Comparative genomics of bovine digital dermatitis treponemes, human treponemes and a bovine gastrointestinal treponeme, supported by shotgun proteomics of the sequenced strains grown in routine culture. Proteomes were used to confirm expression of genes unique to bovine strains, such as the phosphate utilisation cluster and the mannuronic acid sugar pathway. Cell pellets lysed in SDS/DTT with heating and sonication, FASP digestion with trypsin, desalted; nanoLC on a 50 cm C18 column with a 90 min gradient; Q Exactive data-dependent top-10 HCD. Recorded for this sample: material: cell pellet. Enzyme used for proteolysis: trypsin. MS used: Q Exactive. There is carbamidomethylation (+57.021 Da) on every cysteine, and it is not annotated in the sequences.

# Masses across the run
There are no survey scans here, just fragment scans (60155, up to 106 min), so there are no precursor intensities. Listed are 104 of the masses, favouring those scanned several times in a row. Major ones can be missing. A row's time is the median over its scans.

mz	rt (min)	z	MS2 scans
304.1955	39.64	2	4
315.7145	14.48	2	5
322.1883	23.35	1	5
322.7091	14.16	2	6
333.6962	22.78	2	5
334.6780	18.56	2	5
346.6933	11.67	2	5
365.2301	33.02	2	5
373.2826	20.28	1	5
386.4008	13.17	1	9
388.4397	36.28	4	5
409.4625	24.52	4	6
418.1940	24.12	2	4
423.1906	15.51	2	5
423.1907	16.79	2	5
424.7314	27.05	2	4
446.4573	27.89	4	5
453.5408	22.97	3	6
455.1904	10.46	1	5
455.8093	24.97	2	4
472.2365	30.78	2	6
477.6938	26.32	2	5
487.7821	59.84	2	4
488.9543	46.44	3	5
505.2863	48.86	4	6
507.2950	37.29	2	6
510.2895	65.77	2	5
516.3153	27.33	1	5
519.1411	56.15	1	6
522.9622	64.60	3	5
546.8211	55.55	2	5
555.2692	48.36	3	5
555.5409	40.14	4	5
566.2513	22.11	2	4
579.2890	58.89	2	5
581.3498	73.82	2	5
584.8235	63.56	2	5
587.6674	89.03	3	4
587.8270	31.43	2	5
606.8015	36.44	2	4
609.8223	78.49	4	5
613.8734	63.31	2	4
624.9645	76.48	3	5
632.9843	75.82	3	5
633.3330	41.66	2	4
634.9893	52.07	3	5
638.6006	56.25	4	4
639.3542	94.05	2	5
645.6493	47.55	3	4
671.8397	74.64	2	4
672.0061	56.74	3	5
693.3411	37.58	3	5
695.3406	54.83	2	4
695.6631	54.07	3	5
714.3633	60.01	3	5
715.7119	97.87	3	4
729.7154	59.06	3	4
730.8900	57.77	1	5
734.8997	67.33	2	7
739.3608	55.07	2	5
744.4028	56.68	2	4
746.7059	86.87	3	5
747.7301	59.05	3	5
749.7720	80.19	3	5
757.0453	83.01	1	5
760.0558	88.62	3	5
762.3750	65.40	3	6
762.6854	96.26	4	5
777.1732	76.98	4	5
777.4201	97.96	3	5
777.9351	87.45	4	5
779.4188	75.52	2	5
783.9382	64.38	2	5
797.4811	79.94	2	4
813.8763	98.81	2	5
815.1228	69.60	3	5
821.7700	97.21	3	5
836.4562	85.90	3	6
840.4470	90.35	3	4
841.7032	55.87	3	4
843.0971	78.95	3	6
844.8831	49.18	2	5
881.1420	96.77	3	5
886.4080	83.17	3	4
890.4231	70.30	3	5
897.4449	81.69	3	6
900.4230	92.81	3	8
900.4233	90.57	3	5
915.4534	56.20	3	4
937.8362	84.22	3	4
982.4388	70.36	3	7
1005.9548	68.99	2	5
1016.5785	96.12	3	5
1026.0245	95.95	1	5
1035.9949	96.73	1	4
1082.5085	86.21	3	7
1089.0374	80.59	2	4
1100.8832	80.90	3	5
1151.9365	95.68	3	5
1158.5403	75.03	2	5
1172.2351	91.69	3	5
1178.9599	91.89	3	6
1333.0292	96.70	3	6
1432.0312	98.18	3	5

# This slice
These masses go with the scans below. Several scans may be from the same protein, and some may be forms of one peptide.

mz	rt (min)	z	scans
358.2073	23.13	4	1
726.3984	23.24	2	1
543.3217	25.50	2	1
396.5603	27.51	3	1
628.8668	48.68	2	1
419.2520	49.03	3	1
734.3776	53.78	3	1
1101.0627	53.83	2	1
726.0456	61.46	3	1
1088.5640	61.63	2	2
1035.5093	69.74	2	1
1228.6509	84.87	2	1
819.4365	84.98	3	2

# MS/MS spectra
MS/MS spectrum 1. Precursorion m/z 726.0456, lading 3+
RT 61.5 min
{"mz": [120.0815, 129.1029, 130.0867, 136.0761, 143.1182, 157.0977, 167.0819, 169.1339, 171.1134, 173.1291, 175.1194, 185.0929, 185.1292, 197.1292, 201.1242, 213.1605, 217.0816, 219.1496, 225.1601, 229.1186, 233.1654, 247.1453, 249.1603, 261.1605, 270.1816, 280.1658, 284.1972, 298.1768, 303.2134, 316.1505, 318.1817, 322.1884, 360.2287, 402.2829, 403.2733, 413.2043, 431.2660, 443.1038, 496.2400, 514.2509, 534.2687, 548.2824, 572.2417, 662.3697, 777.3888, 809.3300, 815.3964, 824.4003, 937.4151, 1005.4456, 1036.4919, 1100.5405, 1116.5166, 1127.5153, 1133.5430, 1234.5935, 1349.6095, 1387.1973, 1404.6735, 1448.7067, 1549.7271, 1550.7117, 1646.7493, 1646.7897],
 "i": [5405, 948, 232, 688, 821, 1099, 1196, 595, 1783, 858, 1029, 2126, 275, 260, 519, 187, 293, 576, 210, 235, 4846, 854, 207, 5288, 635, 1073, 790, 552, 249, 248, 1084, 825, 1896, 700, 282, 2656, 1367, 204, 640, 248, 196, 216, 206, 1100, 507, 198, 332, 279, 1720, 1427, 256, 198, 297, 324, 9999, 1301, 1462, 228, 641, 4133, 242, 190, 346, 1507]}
Matched peaks: 303.2134 is y2 +RK, 402.2829 is y3 +V, 662.3697 is y5 +ME, 777.3888 is y6 +D, 937.4151 is y7 +C, 1036.4919 is y8 +V, 1133.5430 is y9 +P, 1234.5935 is y10 +T, 1349.6095 is y11 +D, 1549.7271 is y13 +SL, 1646.7897 is y14 +P, 261.1605 is b2 +LF, 360.2287 is b3 +V, 431.2660 is b4 +A, 129.1029 is y1-H2O, 130.0867 is y1-NH3, 1116.5166 is y9-NH3, 233.1654 is a2, 403.2733 is a4, 143.1182 is internal VA-CO, 157.0977 is internal PS-CO, 167.0819 is internal PS-H2O, 169.1339 is internal VP-CO, 171.1134 is internal VA, 173.1291 is internal SL-CO, 185.0929 is internal PS, 197.1292 is internal VP, 201.1242 is internal SL, 217.0816 is internal DT, 219.1496 is internal FV-CO, 229.1186 is internal LD, 247.1453 is internal FV, 270.1816 is internal VAV, 280.1658 is internal PSL-H2O, 298.1768 is internal PSL, 316.1505 is internal SLD, 318.1817 is internal FVA, 413.2043 is internal PSLD, 514.2509 is internal PSLDT, 120.0815 is immonium F
Putative peptide: LFVAVPSLDTPVCDMEVRK (very strong, 99%)

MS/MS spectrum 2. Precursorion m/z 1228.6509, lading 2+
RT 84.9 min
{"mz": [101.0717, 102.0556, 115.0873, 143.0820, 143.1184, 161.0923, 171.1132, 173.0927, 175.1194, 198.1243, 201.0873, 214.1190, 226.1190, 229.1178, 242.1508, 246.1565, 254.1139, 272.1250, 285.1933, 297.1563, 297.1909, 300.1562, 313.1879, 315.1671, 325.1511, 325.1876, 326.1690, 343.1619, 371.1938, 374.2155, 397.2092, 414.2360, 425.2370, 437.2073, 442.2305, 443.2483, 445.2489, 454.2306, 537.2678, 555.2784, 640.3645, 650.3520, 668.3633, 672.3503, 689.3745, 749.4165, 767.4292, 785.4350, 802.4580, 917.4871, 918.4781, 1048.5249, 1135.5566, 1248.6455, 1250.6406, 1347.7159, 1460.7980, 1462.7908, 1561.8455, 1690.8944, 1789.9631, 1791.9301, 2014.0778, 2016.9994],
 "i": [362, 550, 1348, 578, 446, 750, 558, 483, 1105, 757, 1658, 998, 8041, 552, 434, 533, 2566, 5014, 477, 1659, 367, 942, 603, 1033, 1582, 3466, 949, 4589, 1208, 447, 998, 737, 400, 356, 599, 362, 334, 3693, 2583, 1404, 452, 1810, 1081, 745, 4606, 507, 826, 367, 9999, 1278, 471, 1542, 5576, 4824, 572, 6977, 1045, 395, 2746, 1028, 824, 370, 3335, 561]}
Matched peaks: 175.1194 is y1 +R, 246.1565 is y2 +A, 374.2155 is y3 +Q, 445.2489 is y4 +A, 689.3745 is y6 +PF, 802.4580 is y7 +L, 917.4871 is y8 +D, 1048.5249 is y9 +M, 1135.5566 is y10 +S, 1248.6455 is y11 +L, 1347.7159 is y12 +V, 1460.7980 is y13 +I, 1561.8455 is y14 +T, 1690.8944 is y15 +E, 1789.9631 is y16 +V, 201.0873 is b2 +EA, 272.1250 is b3 +A, 343.1619 is b4 +A, 442.2305 is b5 +V, 672.3503 is y6-NH3, 785.4350 is y7-NH3, 254.1139 is b3-H2O, 325.1511 is b4-H2O, 102.0556 is a1, 173.0927 is a2, 315.1671 is a4, 414.2360 is a5, 115.0873 is internal AA-CO, 143.0820 is internal AA, 143.1184 is internal AV-CO, 171.1132 is internal AV, 198.1243 is internal PQ-CO, 214.1190 is internal AAA, 226.1190 is internal PQ, 229.1178 is internal VE, 242.1508 is internal AAV, 313.1879 is internal AAAV, 325.1876 is internal VPQ, 326.1690 is internal DLP, 443.2483 is internal VETI, 454.2306 is internal PQVE, 555.2784 is internal PQVET, 668.3633 is internal PQVETI, 101.0717 is immonium Q
Putative peptide: EAAAVPQVETIVLSMDLPFAQAR (very strong, 99%)

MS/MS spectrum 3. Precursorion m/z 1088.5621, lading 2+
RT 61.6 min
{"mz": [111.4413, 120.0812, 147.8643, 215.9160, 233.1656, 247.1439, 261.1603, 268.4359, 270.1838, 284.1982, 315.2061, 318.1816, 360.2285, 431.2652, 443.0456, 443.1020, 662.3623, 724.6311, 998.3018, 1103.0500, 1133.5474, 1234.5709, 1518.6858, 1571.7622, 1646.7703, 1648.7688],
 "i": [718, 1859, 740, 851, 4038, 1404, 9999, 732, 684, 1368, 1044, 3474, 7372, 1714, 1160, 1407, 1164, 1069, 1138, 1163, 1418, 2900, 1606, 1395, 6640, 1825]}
Same neutral mass as scan 1, in a different charge state and at about the same time. Recurring here: scan 1's b2, b3, b4, y5, y9, y10 and y14.
Matched peaks: 662.3623 is y5, 1133.5474 is y9, 1234.5709 is y10 +T, 1646.7703 is y14, 261.1603 is b2 +LF, 360.2285 is b3 +V, 431.2652 is b4 +A, 233.1656 is a2, 247.1439 is internal FV, 318.1816 is internal FVA, 120.0812 is immonium F
Putative peptide: LFVAVPSLDTPVCDMEVRK (strong, 90%)

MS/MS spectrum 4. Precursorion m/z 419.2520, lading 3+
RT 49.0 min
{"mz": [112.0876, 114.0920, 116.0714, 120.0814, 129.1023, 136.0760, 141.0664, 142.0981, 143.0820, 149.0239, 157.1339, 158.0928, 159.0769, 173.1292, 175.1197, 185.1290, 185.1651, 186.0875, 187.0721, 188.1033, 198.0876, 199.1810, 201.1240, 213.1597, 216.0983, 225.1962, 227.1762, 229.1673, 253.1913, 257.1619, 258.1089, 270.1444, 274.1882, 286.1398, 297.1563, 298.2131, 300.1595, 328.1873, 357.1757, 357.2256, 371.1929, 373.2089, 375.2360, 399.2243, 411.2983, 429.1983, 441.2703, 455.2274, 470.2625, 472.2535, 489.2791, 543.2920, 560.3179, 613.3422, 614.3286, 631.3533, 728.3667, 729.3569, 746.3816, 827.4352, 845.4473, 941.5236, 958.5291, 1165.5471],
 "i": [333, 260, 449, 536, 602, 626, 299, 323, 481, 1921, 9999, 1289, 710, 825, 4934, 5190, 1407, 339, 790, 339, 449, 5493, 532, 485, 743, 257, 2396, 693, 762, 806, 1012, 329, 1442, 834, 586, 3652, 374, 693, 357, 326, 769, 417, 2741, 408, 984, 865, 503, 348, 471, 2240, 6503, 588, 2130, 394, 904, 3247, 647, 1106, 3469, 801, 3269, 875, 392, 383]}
Matched peaks: 175.1197 is y1 +R, 274.1882 is y2 +V, 375.2360 is y3 +T, 489.2791 is y4 +N, 560.3179 is y5 +A, 631.3533 is y6 +A, 746.3816 is y7 +D, 845.4473 is y8 +V, 958.5291 is y9 +I, 185.1290 is b2 +AI, 298.2131 is b3 +I, 411.2983 is b4 +I, 158.0928 is y1-NH3, 257.1619 is y2-NH3, 357.2256 is y3-H2O, 472.2535 is y4-NH3, 543.2920 is y5-NH3, 613.3422 is y6-H2O, 614.3286 is y6-NH3, 728.3667 is y7-H2O, 729.3569 is y7-NH3, 827.4352 is y8-H2O, 157.1339 is a2, 143.0820 is internal AA, 159.0769 is internal DA-CO, 173.1292 is internal TV-CO, 185.1651 is internal IV-CO, 186.0875 is internal AN, 187.0721 is internal DA, 188.1033 is internal NT-CO, 198.0876 is internal NT-H2O, 199.1810 is internal II-CO, 201.1240 is internal TV, 213.1597 is internal IV, 216.0983 is internal NT, 227.1762 is internal II, 258.1089 is internal DAA, 286.1398 is internal VDA, 328.1873 is internal IVD, 357.1757 is internal VDAA, 399.2243 is internal IVDA, 441.2703 is internal IIVD, 112.0876 is immonium R-NH3
Putative peptide: AIIIVDAANTVR (very strong, 99%)

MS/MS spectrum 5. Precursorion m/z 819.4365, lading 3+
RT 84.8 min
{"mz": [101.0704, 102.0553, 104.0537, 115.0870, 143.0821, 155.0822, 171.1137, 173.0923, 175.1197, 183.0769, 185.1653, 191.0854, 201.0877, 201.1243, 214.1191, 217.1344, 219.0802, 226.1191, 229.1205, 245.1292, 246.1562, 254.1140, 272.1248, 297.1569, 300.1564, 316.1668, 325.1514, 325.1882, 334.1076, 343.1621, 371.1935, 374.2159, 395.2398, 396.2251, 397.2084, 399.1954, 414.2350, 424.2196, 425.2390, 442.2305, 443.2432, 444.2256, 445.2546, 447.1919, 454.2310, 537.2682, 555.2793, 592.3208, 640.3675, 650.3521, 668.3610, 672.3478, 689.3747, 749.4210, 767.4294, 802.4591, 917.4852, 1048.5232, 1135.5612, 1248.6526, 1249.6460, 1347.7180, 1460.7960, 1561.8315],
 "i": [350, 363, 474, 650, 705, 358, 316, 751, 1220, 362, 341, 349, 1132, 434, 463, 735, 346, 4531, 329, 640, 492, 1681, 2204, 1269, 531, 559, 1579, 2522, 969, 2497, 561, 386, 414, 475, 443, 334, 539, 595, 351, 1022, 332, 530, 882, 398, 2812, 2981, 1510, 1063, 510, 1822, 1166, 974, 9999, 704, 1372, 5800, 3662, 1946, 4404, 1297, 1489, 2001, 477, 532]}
The same neutral mass as scan 2, in a different charge state and at about the same time. The peaks in common include that scan's y7, y8, y9, y10, y11, y12, y13 and y14.
Matched peaks: 175.1197 is y1 +R, 246.1562 is y2 +A, 374.2159 is y3 +Q, 445.2546 is y4 +A, 592.3208 is y5 +F, 689.3747 is y6 +P, 802.4591 is y7 +L, 917.4852 is y8 +D, 1048.5232 is y9 +M, 1135.5612 is y10 +S, 1248.6526 is y11 +L, 1347.7180 is y12 +V, 1460.7960 is y13 +I, 1561.8315 is y14 +T, 201.0877 is b2 +EA, 272.1248 is b3 +A, 343.1621 is b4 +A, 442.2305 is b5 +V, 672.3478 is y6-NH3, 183.0769 is b2-H2O, 254.1140 is b3-H2O, 325.1514 is b4-H2O, 424.2196 is b5-H2O, 102.0553 is a1, 173.0923 is a2, 414.2350 is a5, 115.0870 is internal AA-CO, 143.0821 is internal AA, 171.1137 is internal AV, 191.0854 is internal SM-CO, 201.1243 is internal LS, 214.1191 is internal AAA, 217.1344 is internal PF-CO, 219.0802 is internal SM, 226.1191 is internal PQ, 229.1205 is internal VE, 245.1292 is internal PF, 316.1668 is internal PFA, 325.1882 is internal VPQ, 334.1076 is internal SMD, 396.2251 is internal AVPQ, 444.2256 is internal PFAQ, 447.1919 is internal LSMD, 454.2310 is internal PQVE, 555.2793 is internal PQVET, 668.3610 is internal PQVETI, 101.0704 is immonium Q, 104.0537 is immonium M, 1249.6460 is y11 iso1
Putative peptide: EAAAVPQVETIVLSMDLPFAQAR (very strong, 99%)

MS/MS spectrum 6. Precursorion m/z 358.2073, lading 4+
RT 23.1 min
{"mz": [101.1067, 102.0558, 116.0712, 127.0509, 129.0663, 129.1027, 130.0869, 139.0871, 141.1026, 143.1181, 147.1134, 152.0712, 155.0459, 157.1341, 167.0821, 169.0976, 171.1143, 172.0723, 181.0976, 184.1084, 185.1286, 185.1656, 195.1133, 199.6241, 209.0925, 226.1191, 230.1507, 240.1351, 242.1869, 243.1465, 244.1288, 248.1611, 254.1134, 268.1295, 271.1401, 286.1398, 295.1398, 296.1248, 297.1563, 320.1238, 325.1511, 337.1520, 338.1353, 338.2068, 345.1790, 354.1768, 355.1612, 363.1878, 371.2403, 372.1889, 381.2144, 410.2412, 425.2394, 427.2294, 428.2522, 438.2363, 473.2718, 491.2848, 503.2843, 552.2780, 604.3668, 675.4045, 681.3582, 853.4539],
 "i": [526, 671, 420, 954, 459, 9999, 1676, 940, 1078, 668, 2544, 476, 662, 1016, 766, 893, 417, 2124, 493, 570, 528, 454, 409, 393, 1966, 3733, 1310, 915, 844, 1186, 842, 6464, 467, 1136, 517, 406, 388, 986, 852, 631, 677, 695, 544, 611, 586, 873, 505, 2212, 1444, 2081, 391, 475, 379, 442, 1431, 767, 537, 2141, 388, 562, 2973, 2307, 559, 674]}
Matched peaks: 147.1134 is y1 +K, 248.1611 is y2 +T, 363.1878 is y3 +D, 491.2848 is y4 +K, 604.3668 is y5 +L, 675.4045 is y6 +A, 338.2068 is y6²⁺, 473.2718 is y9²⁺ +GNV, 243.1465 is b2 +NK, 372.1889 is b3 +E, 129.1027 is y1-H2O, 130.0869 is y1-NH3, 230.1507 is y2-H2O, 116.0712 is y2-NH3²⁺, 345.1790 is y3-H2O, 226.1191 is b2-NH3, 354.1768 is b3-H2O, 355.1612 is b3-NH3, 143.1181 is internal LG-CO, 157.1341 is internal AL-CO, 171.1143 is internal LG, 172.0723 is internal GN, 185.1286 is internal AL, 242.1869 is internal LK, 244.1288 is internal KD, 271.1401 is internal GNV, 428.2522 is internal KELG, 101.1067 is immonium K, 102.0558 is immonium E
Putative peptide: NKELGNVALKDTK (very strong, 99%)

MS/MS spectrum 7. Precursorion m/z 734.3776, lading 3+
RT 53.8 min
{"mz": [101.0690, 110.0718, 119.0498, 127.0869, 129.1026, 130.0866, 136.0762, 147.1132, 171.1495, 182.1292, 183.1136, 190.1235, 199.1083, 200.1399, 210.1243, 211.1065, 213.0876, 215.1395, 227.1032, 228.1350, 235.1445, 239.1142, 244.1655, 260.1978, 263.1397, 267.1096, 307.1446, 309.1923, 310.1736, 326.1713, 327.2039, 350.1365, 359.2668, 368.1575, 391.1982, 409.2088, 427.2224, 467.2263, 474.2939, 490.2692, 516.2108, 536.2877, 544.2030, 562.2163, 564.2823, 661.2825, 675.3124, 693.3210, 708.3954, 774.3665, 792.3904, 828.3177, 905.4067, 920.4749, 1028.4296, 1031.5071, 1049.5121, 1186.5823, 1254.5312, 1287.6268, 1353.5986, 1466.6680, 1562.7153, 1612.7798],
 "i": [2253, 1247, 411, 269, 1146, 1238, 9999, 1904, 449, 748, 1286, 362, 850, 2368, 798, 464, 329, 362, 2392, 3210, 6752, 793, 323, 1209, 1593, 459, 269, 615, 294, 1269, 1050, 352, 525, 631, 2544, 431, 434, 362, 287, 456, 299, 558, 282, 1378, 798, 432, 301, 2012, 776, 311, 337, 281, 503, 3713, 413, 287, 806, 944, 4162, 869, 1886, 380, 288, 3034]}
Matched peaks: 147.1132 is y1 +K, 260.1978 is y2 +I, 359.2668 is y3 +V, 474.2939 is y4 +D, 708.3954 is y6 +YA, 920.4749 is y8 +PD, 1049.5121 is y9 +E, 1186.5823 is y10 +H, 1287.6268 is y11 +T, 1612.7798 is y14 +PEV, 263.1397 is b2 +YV, 391.1982 is b3 +Q, 490.2692 is b4 +V, 129.1026 is y1-H2O, 130.0866 is y1-NH3, 1031.5071 is y9-H2O, 235.1445 is a2, 199.1083 is internal PE-CO, 200.1399 is internal VQ-CO, 213.0876 is internal PD, 227.1032 is internal PE, 228.1350 is internal VQ, 239.1142 is internal TH, 267.1096 is internal HE, 326.1713 is internal VPE, 327.2039 is internal VQV, 350.1365 is internal DYA, 368.1575 is internal THE, 427.2224 is internal PEVT, 467.2263 is internal EVTH, 562.2163 is internal PDYAD, 564.2823 is internal PEVTH, 661.2825 is internal PDYADV, 693.3210 is internal PEVTHE, 110.0718 is immonium H, 136.0762 is immonium Y
Putative peptide: YVQVVPEVTHEPDYADVIK (very strong, 99%)

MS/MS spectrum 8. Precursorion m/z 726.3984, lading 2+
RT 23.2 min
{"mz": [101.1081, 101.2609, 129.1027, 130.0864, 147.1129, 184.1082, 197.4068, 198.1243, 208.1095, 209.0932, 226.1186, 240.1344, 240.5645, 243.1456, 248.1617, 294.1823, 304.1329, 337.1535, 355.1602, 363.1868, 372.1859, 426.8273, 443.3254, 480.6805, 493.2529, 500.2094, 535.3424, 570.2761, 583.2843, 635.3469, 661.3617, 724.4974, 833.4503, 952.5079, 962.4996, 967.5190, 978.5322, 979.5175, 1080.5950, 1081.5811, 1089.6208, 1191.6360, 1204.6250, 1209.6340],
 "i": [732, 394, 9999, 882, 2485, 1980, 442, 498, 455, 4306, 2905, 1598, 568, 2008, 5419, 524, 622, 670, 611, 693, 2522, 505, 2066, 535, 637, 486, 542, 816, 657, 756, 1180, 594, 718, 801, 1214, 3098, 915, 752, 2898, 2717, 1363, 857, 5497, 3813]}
Matched peaks: none
Putative peptide: unassigned

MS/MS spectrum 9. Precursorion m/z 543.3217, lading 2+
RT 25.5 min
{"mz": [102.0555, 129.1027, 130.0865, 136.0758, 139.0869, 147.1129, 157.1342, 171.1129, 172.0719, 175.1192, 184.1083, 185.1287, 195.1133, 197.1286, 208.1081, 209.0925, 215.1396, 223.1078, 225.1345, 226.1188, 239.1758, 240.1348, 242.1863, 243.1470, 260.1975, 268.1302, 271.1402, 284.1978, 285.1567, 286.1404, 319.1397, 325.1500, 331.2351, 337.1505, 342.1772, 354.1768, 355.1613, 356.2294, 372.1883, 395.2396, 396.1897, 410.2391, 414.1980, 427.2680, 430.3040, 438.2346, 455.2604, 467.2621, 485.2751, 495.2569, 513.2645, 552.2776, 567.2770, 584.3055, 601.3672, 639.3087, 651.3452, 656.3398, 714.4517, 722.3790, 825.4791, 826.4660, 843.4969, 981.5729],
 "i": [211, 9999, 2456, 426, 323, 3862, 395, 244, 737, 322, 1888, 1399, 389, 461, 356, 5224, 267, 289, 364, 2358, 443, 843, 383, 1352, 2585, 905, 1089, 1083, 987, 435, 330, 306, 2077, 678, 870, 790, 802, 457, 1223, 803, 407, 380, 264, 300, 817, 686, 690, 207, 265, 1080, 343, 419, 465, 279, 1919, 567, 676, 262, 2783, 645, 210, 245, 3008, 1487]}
Against scan 6, this peptide measures about 344.17 Da lighter. Recurring here: scan 6's b2, b3 and y1. Shifted by that mass: scan 6's y5 to 260.1975 (y2 here), y6 to 331.2351 (y3 here).
Matched peaks: 147.1129 is y1 +K, 260.1975 is y2 +L, 331.2351 is y3 +A, 430.3040 is y4 +V, 601.3672 is y6 +GN, 714.4517 is y7 +L, 843.4969 is y8 +E, 243.1470 is b2 +NK, 372.1883 is b3 +E, 485.2751 is b4 +L, 656.3398 is b6 +GN, 129.1027 is y1-H2O, 130.0865 is y1-NH3, 242.1863 is y2-H2O, 825.4791 is y8-H2O, 826.4660 is y8-NH3, 225.1345 is b2-H2O, 226.1188 is b2-NH3, 354.1768 is b3-H2O, 355.1613 is b3-NH3, 467.2621 is b4-H2O, 639.3087 is b6-NH3, 157.1342 is internal AL-CO, 171.1129 is internal LG, 172.0719 is internal GN, 185.1287 is internal AL, 271.1402 is internal GNV, 284.1978 is internal VAL, 285.1567 is internal LGN, 342.1772 is internal GNVA, 414.1980 is internal ELGN, 102.0555 is immonium E
Putative peptide: NKELGNVALK (very strong, 99%)

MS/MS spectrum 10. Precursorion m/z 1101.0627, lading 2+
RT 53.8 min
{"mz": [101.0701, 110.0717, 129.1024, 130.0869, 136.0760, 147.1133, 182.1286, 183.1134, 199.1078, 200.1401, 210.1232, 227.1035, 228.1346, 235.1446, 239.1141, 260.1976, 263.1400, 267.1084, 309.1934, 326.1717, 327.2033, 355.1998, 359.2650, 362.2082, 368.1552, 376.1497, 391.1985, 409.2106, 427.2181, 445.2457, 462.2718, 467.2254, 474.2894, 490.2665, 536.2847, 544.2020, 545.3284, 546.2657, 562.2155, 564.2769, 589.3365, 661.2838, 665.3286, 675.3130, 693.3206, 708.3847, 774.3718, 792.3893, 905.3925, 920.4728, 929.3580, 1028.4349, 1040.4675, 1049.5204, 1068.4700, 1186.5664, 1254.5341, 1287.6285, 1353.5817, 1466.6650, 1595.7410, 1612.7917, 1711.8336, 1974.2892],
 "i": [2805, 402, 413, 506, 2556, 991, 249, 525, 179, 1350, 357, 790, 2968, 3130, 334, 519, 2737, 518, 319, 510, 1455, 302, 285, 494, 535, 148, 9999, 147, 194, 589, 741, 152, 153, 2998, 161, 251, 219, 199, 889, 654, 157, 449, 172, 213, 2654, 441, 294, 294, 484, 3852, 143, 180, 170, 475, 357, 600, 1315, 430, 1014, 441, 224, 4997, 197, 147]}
Same neutral mass as scan 7, at another charge and at about the same time. The peaks in common include that scan's y3, y4, y6, y8, y9, y10, y11 and y14.
Matched peaks: 147.1133 is y1 +K, 260.1976 is y2 +I, 359.2650 is y3 +V, 474.2894 is y4 +D, 545.3284 is y5 +A, 708.3847 is y6 +Y, 920.4728 is y8 +PD, 1049.5204 is y9 +E, 1186.5664 is y10 +H, 1287.6285 is y11 +T, 1612.7917 is y14 +PEV, 1711.8336 is y15 +V, 263.1400 is b2 +YV, 391.1985 is b3 +Q, 490.2665 is b4 +V, 589.3365 is b5 +V, 129.1024 is y1-H2O, 130.0869 is y1-NH3, 1595.7410 is y14-NH3, 235.1446 is a2, 462.2718 is a4, 199.1078 is internal PE-CO, 200.1401 is internal VQ-CO, 227.1035 is internal PE, 228.1346 is internal VQ, 239.1141 is internal TH, 267.1084 is internal HE, 326.1717 is internal VPE, 327.2033 is internal VQV, 368.1552 is internal THE, 376.1497 is internal PDY, 427.2181 is internal PEVT, 467.2254 is internal EVTH, 562.2155 is internal PDYAD, 564.2769 is internal PEVTH, 661.2838 is internal PDYADV, 693.3206 is internal PEVTHE, 101.0701 is immonium Q, 110.0717 is immonium H, 136.0760 is immonium Y
Putative peptide: YVQVVPEVTHEPDYADVIK (very strong, 99%)

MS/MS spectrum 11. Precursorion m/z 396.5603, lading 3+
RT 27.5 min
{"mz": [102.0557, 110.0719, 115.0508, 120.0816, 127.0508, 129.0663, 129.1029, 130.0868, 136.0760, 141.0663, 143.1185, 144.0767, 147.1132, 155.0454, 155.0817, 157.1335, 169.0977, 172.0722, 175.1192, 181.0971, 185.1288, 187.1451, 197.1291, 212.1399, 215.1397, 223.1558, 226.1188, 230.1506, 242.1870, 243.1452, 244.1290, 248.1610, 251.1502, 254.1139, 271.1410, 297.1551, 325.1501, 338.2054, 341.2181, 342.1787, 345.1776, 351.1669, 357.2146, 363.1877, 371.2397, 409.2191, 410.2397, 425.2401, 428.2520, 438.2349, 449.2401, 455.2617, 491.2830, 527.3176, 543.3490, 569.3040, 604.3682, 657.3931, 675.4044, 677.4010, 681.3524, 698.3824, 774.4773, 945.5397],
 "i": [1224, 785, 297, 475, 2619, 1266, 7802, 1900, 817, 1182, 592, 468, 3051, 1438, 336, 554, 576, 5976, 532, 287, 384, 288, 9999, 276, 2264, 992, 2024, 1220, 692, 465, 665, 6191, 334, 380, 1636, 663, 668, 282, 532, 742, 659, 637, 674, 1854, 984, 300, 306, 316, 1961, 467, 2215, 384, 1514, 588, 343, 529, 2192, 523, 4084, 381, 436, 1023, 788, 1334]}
Compared with scan 6, the neutral mass is about 242.14 Da lighter. Shared peaks include that scan's y1, y2, y3, y4, y5, y6 and y6²⁺.
Matched peaks: 147.1132 is y1 +K, 248.1610 is y2 +T, 363.1877 is y3 +D, 491.2830 is y4 +K, 604.3682 is y5 +L, 675.4044 is y6 +A, 338.2054 is y6²⁺, 774.4773 is y7 +V, 945.5397 is y9 +GN, 129.1029 is y1-H2O, 130.0868 is y1-NH3, 230.1506 is y2-H2O, 345.1776 is y3-H2O, 657.3931 is y6-H2O, 102.0557 is a1, 215.1397 is a2, 271.1410 is internal GNV, 342.1787 is internal GNVA, 357.2146 is internal LKD, 428.2520 is internal ALKD
Putative peptide: ELGNVALKDTK (very strong, 99%)

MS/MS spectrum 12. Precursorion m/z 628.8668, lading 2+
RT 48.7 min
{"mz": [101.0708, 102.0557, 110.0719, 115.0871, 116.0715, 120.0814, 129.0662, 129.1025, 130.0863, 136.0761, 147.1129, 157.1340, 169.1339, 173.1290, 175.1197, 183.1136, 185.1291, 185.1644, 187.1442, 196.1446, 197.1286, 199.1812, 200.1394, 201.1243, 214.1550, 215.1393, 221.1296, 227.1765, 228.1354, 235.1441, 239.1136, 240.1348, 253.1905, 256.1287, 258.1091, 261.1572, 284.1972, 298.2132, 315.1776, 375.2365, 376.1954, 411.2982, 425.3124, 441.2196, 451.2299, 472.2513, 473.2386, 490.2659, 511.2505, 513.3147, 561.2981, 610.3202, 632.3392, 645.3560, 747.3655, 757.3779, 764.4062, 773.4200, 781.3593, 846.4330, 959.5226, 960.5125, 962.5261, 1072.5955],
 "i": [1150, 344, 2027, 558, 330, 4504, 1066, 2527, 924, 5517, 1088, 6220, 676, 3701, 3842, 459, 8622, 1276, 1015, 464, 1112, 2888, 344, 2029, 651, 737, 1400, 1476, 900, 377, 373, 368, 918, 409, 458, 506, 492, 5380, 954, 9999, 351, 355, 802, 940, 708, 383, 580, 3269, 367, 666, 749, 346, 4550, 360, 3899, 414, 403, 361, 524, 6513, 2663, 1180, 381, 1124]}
Relative to scan 4, this peptide measures about 0.98 Da heavier. Shared peaks include that scan's b2, b3, b4, y1 and y3. Moved by the same mass: that scan's y4 to 490.2659, y5 to 561.2981, y6 to 632.3392, y7 to 747.3655, y8 to 846.4330.
Matched peaks: 175.1197 is y1 +R, 375.2365 is y3 +TV, 490.2659 is y4 +N(+0.98), 561.2981 is y5 +A, 632.3392 is y6 +A, 747.3655 is y7 +D, 846.4330 is y8 +V, 959.5226 is y9 +I, 1072.5955 is y10 +I, 185.1291 is b2 +AI, 298.2132 is b3 +I, 411.2982 is b4 +I, 472.2513 is y4-H2O, 473.2386 is y4-NH3, 157.1340 is a2, 173.1290 is internal TV-CO, 183.1136 is internal TV-H2O, 199.1812 is internal II-CO, 201.1243 is internal TV, 227.1765 is internal II, 258.1091 is internal DAA
Putative peptide: AIIIVDAAN(+0.98)TVR (very strong, 99%)

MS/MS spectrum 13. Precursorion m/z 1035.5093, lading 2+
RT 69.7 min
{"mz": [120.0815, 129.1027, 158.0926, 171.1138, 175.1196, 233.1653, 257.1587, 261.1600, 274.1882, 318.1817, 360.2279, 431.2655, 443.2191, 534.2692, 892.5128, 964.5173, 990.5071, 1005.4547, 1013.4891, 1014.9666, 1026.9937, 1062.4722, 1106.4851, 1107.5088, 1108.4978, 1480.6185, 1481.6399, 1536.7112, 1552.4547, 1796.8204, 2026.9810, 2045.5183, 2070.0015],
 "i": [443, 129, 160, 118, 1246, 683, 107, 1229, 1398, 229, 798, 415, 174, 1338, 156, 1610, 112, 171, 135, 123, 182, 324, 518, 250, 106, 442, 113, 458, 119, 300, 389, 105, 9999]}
Matched peaks: 175.1196 is y1 +R, 274.1882 is y2 +V, 534.2692 is y4 +ME, 1005.4547 is y8, 1106.4851 is y9 +T, 261.1600 is b2 +LF, 360.2279 is b3 +V, 431.2655 is b4 +A, 964.5173 is b9, 1536.7112 is b14, 1796.8204 is b16 +ME, 158.0926 is y1-NH3, 257.1587 is y2-NH3, 233.1653 is a2, 1026.9937 is precursor-NH3²⁺, 2070.0015 is precursor, 171.1138 is internal VA, 318.1817 is internal FVA, 120.0815 is immonium F
Putative peptide: LFVAVPSLDTPVCDMEVR with a sodium ion in place of a proton (+21.982 Da); the site is not settled (weak, 40%)

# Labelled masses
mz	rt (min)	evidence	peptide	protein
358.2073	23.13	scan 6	NKELGNVALKDTK	Thiol peroxidase (A0AAE6IV94)
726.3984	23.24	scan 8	unknown	-
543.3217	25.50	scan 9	NKELGNVALK	Thiol peroxidase (A0AAE6IV94)
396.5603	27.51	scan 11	ELGNVALKDTK	Thiol peroxidase (A0AAE6IV94)
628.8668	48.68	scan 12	AIIIVDAAN(+0.98)TVR	Thiol peroxidase (A0AAE6IV94)
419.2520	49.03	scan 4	AIIIVDAANTVR	Thiol peroxidase (A0AAE6IV94)
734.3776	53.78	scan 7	YVQVVPEVTHEPDYADVIK	Thiol peroxidase (A0AAE6IV94)
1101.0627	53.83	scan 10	YVQVVPEVTHEPDYADVIK	Thiol peroxidase (A0AAE6IV94)
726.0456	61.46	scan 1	LFVAVPSLDTPVCDMEVRK	Thiol peroxidase (A0AAE6IV94)
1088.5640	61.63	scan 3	LFVAVPSLDTPVCDMEVRK	Thiol peroxidase (A0AAE6IV94)
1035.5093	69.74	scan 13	LFVAVPSLDTPVCDMEVR and a sodium ion in place of a proton (+21.982 Da), position not fixed by the fragments (only a guess)	Thiol peroxidase (A0AAE6IV94), if the peptide is right
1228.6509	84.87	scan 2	EAAAVPQVETIVLSMDLPFAQAR	Thiol peroxidase (A0AAE6IV94)
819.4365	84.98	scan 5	EAAAVPQVETIVLSMDLPFAQAR	Thiol peroxidase (A0AAE6IV94)

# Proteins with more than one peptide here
- Scans 1, 2, 3, 4, 5, 6, 7, 9, 10, 11 and 12: 7 peptides of Thiol peroxidase (FUT82_11250, A0AAE6IV94, Treponema phagedenis). These scans cover residues 30-42, 46-64, 68-90 and 128-158 of its 164 residues. Scan 13 may belong here too.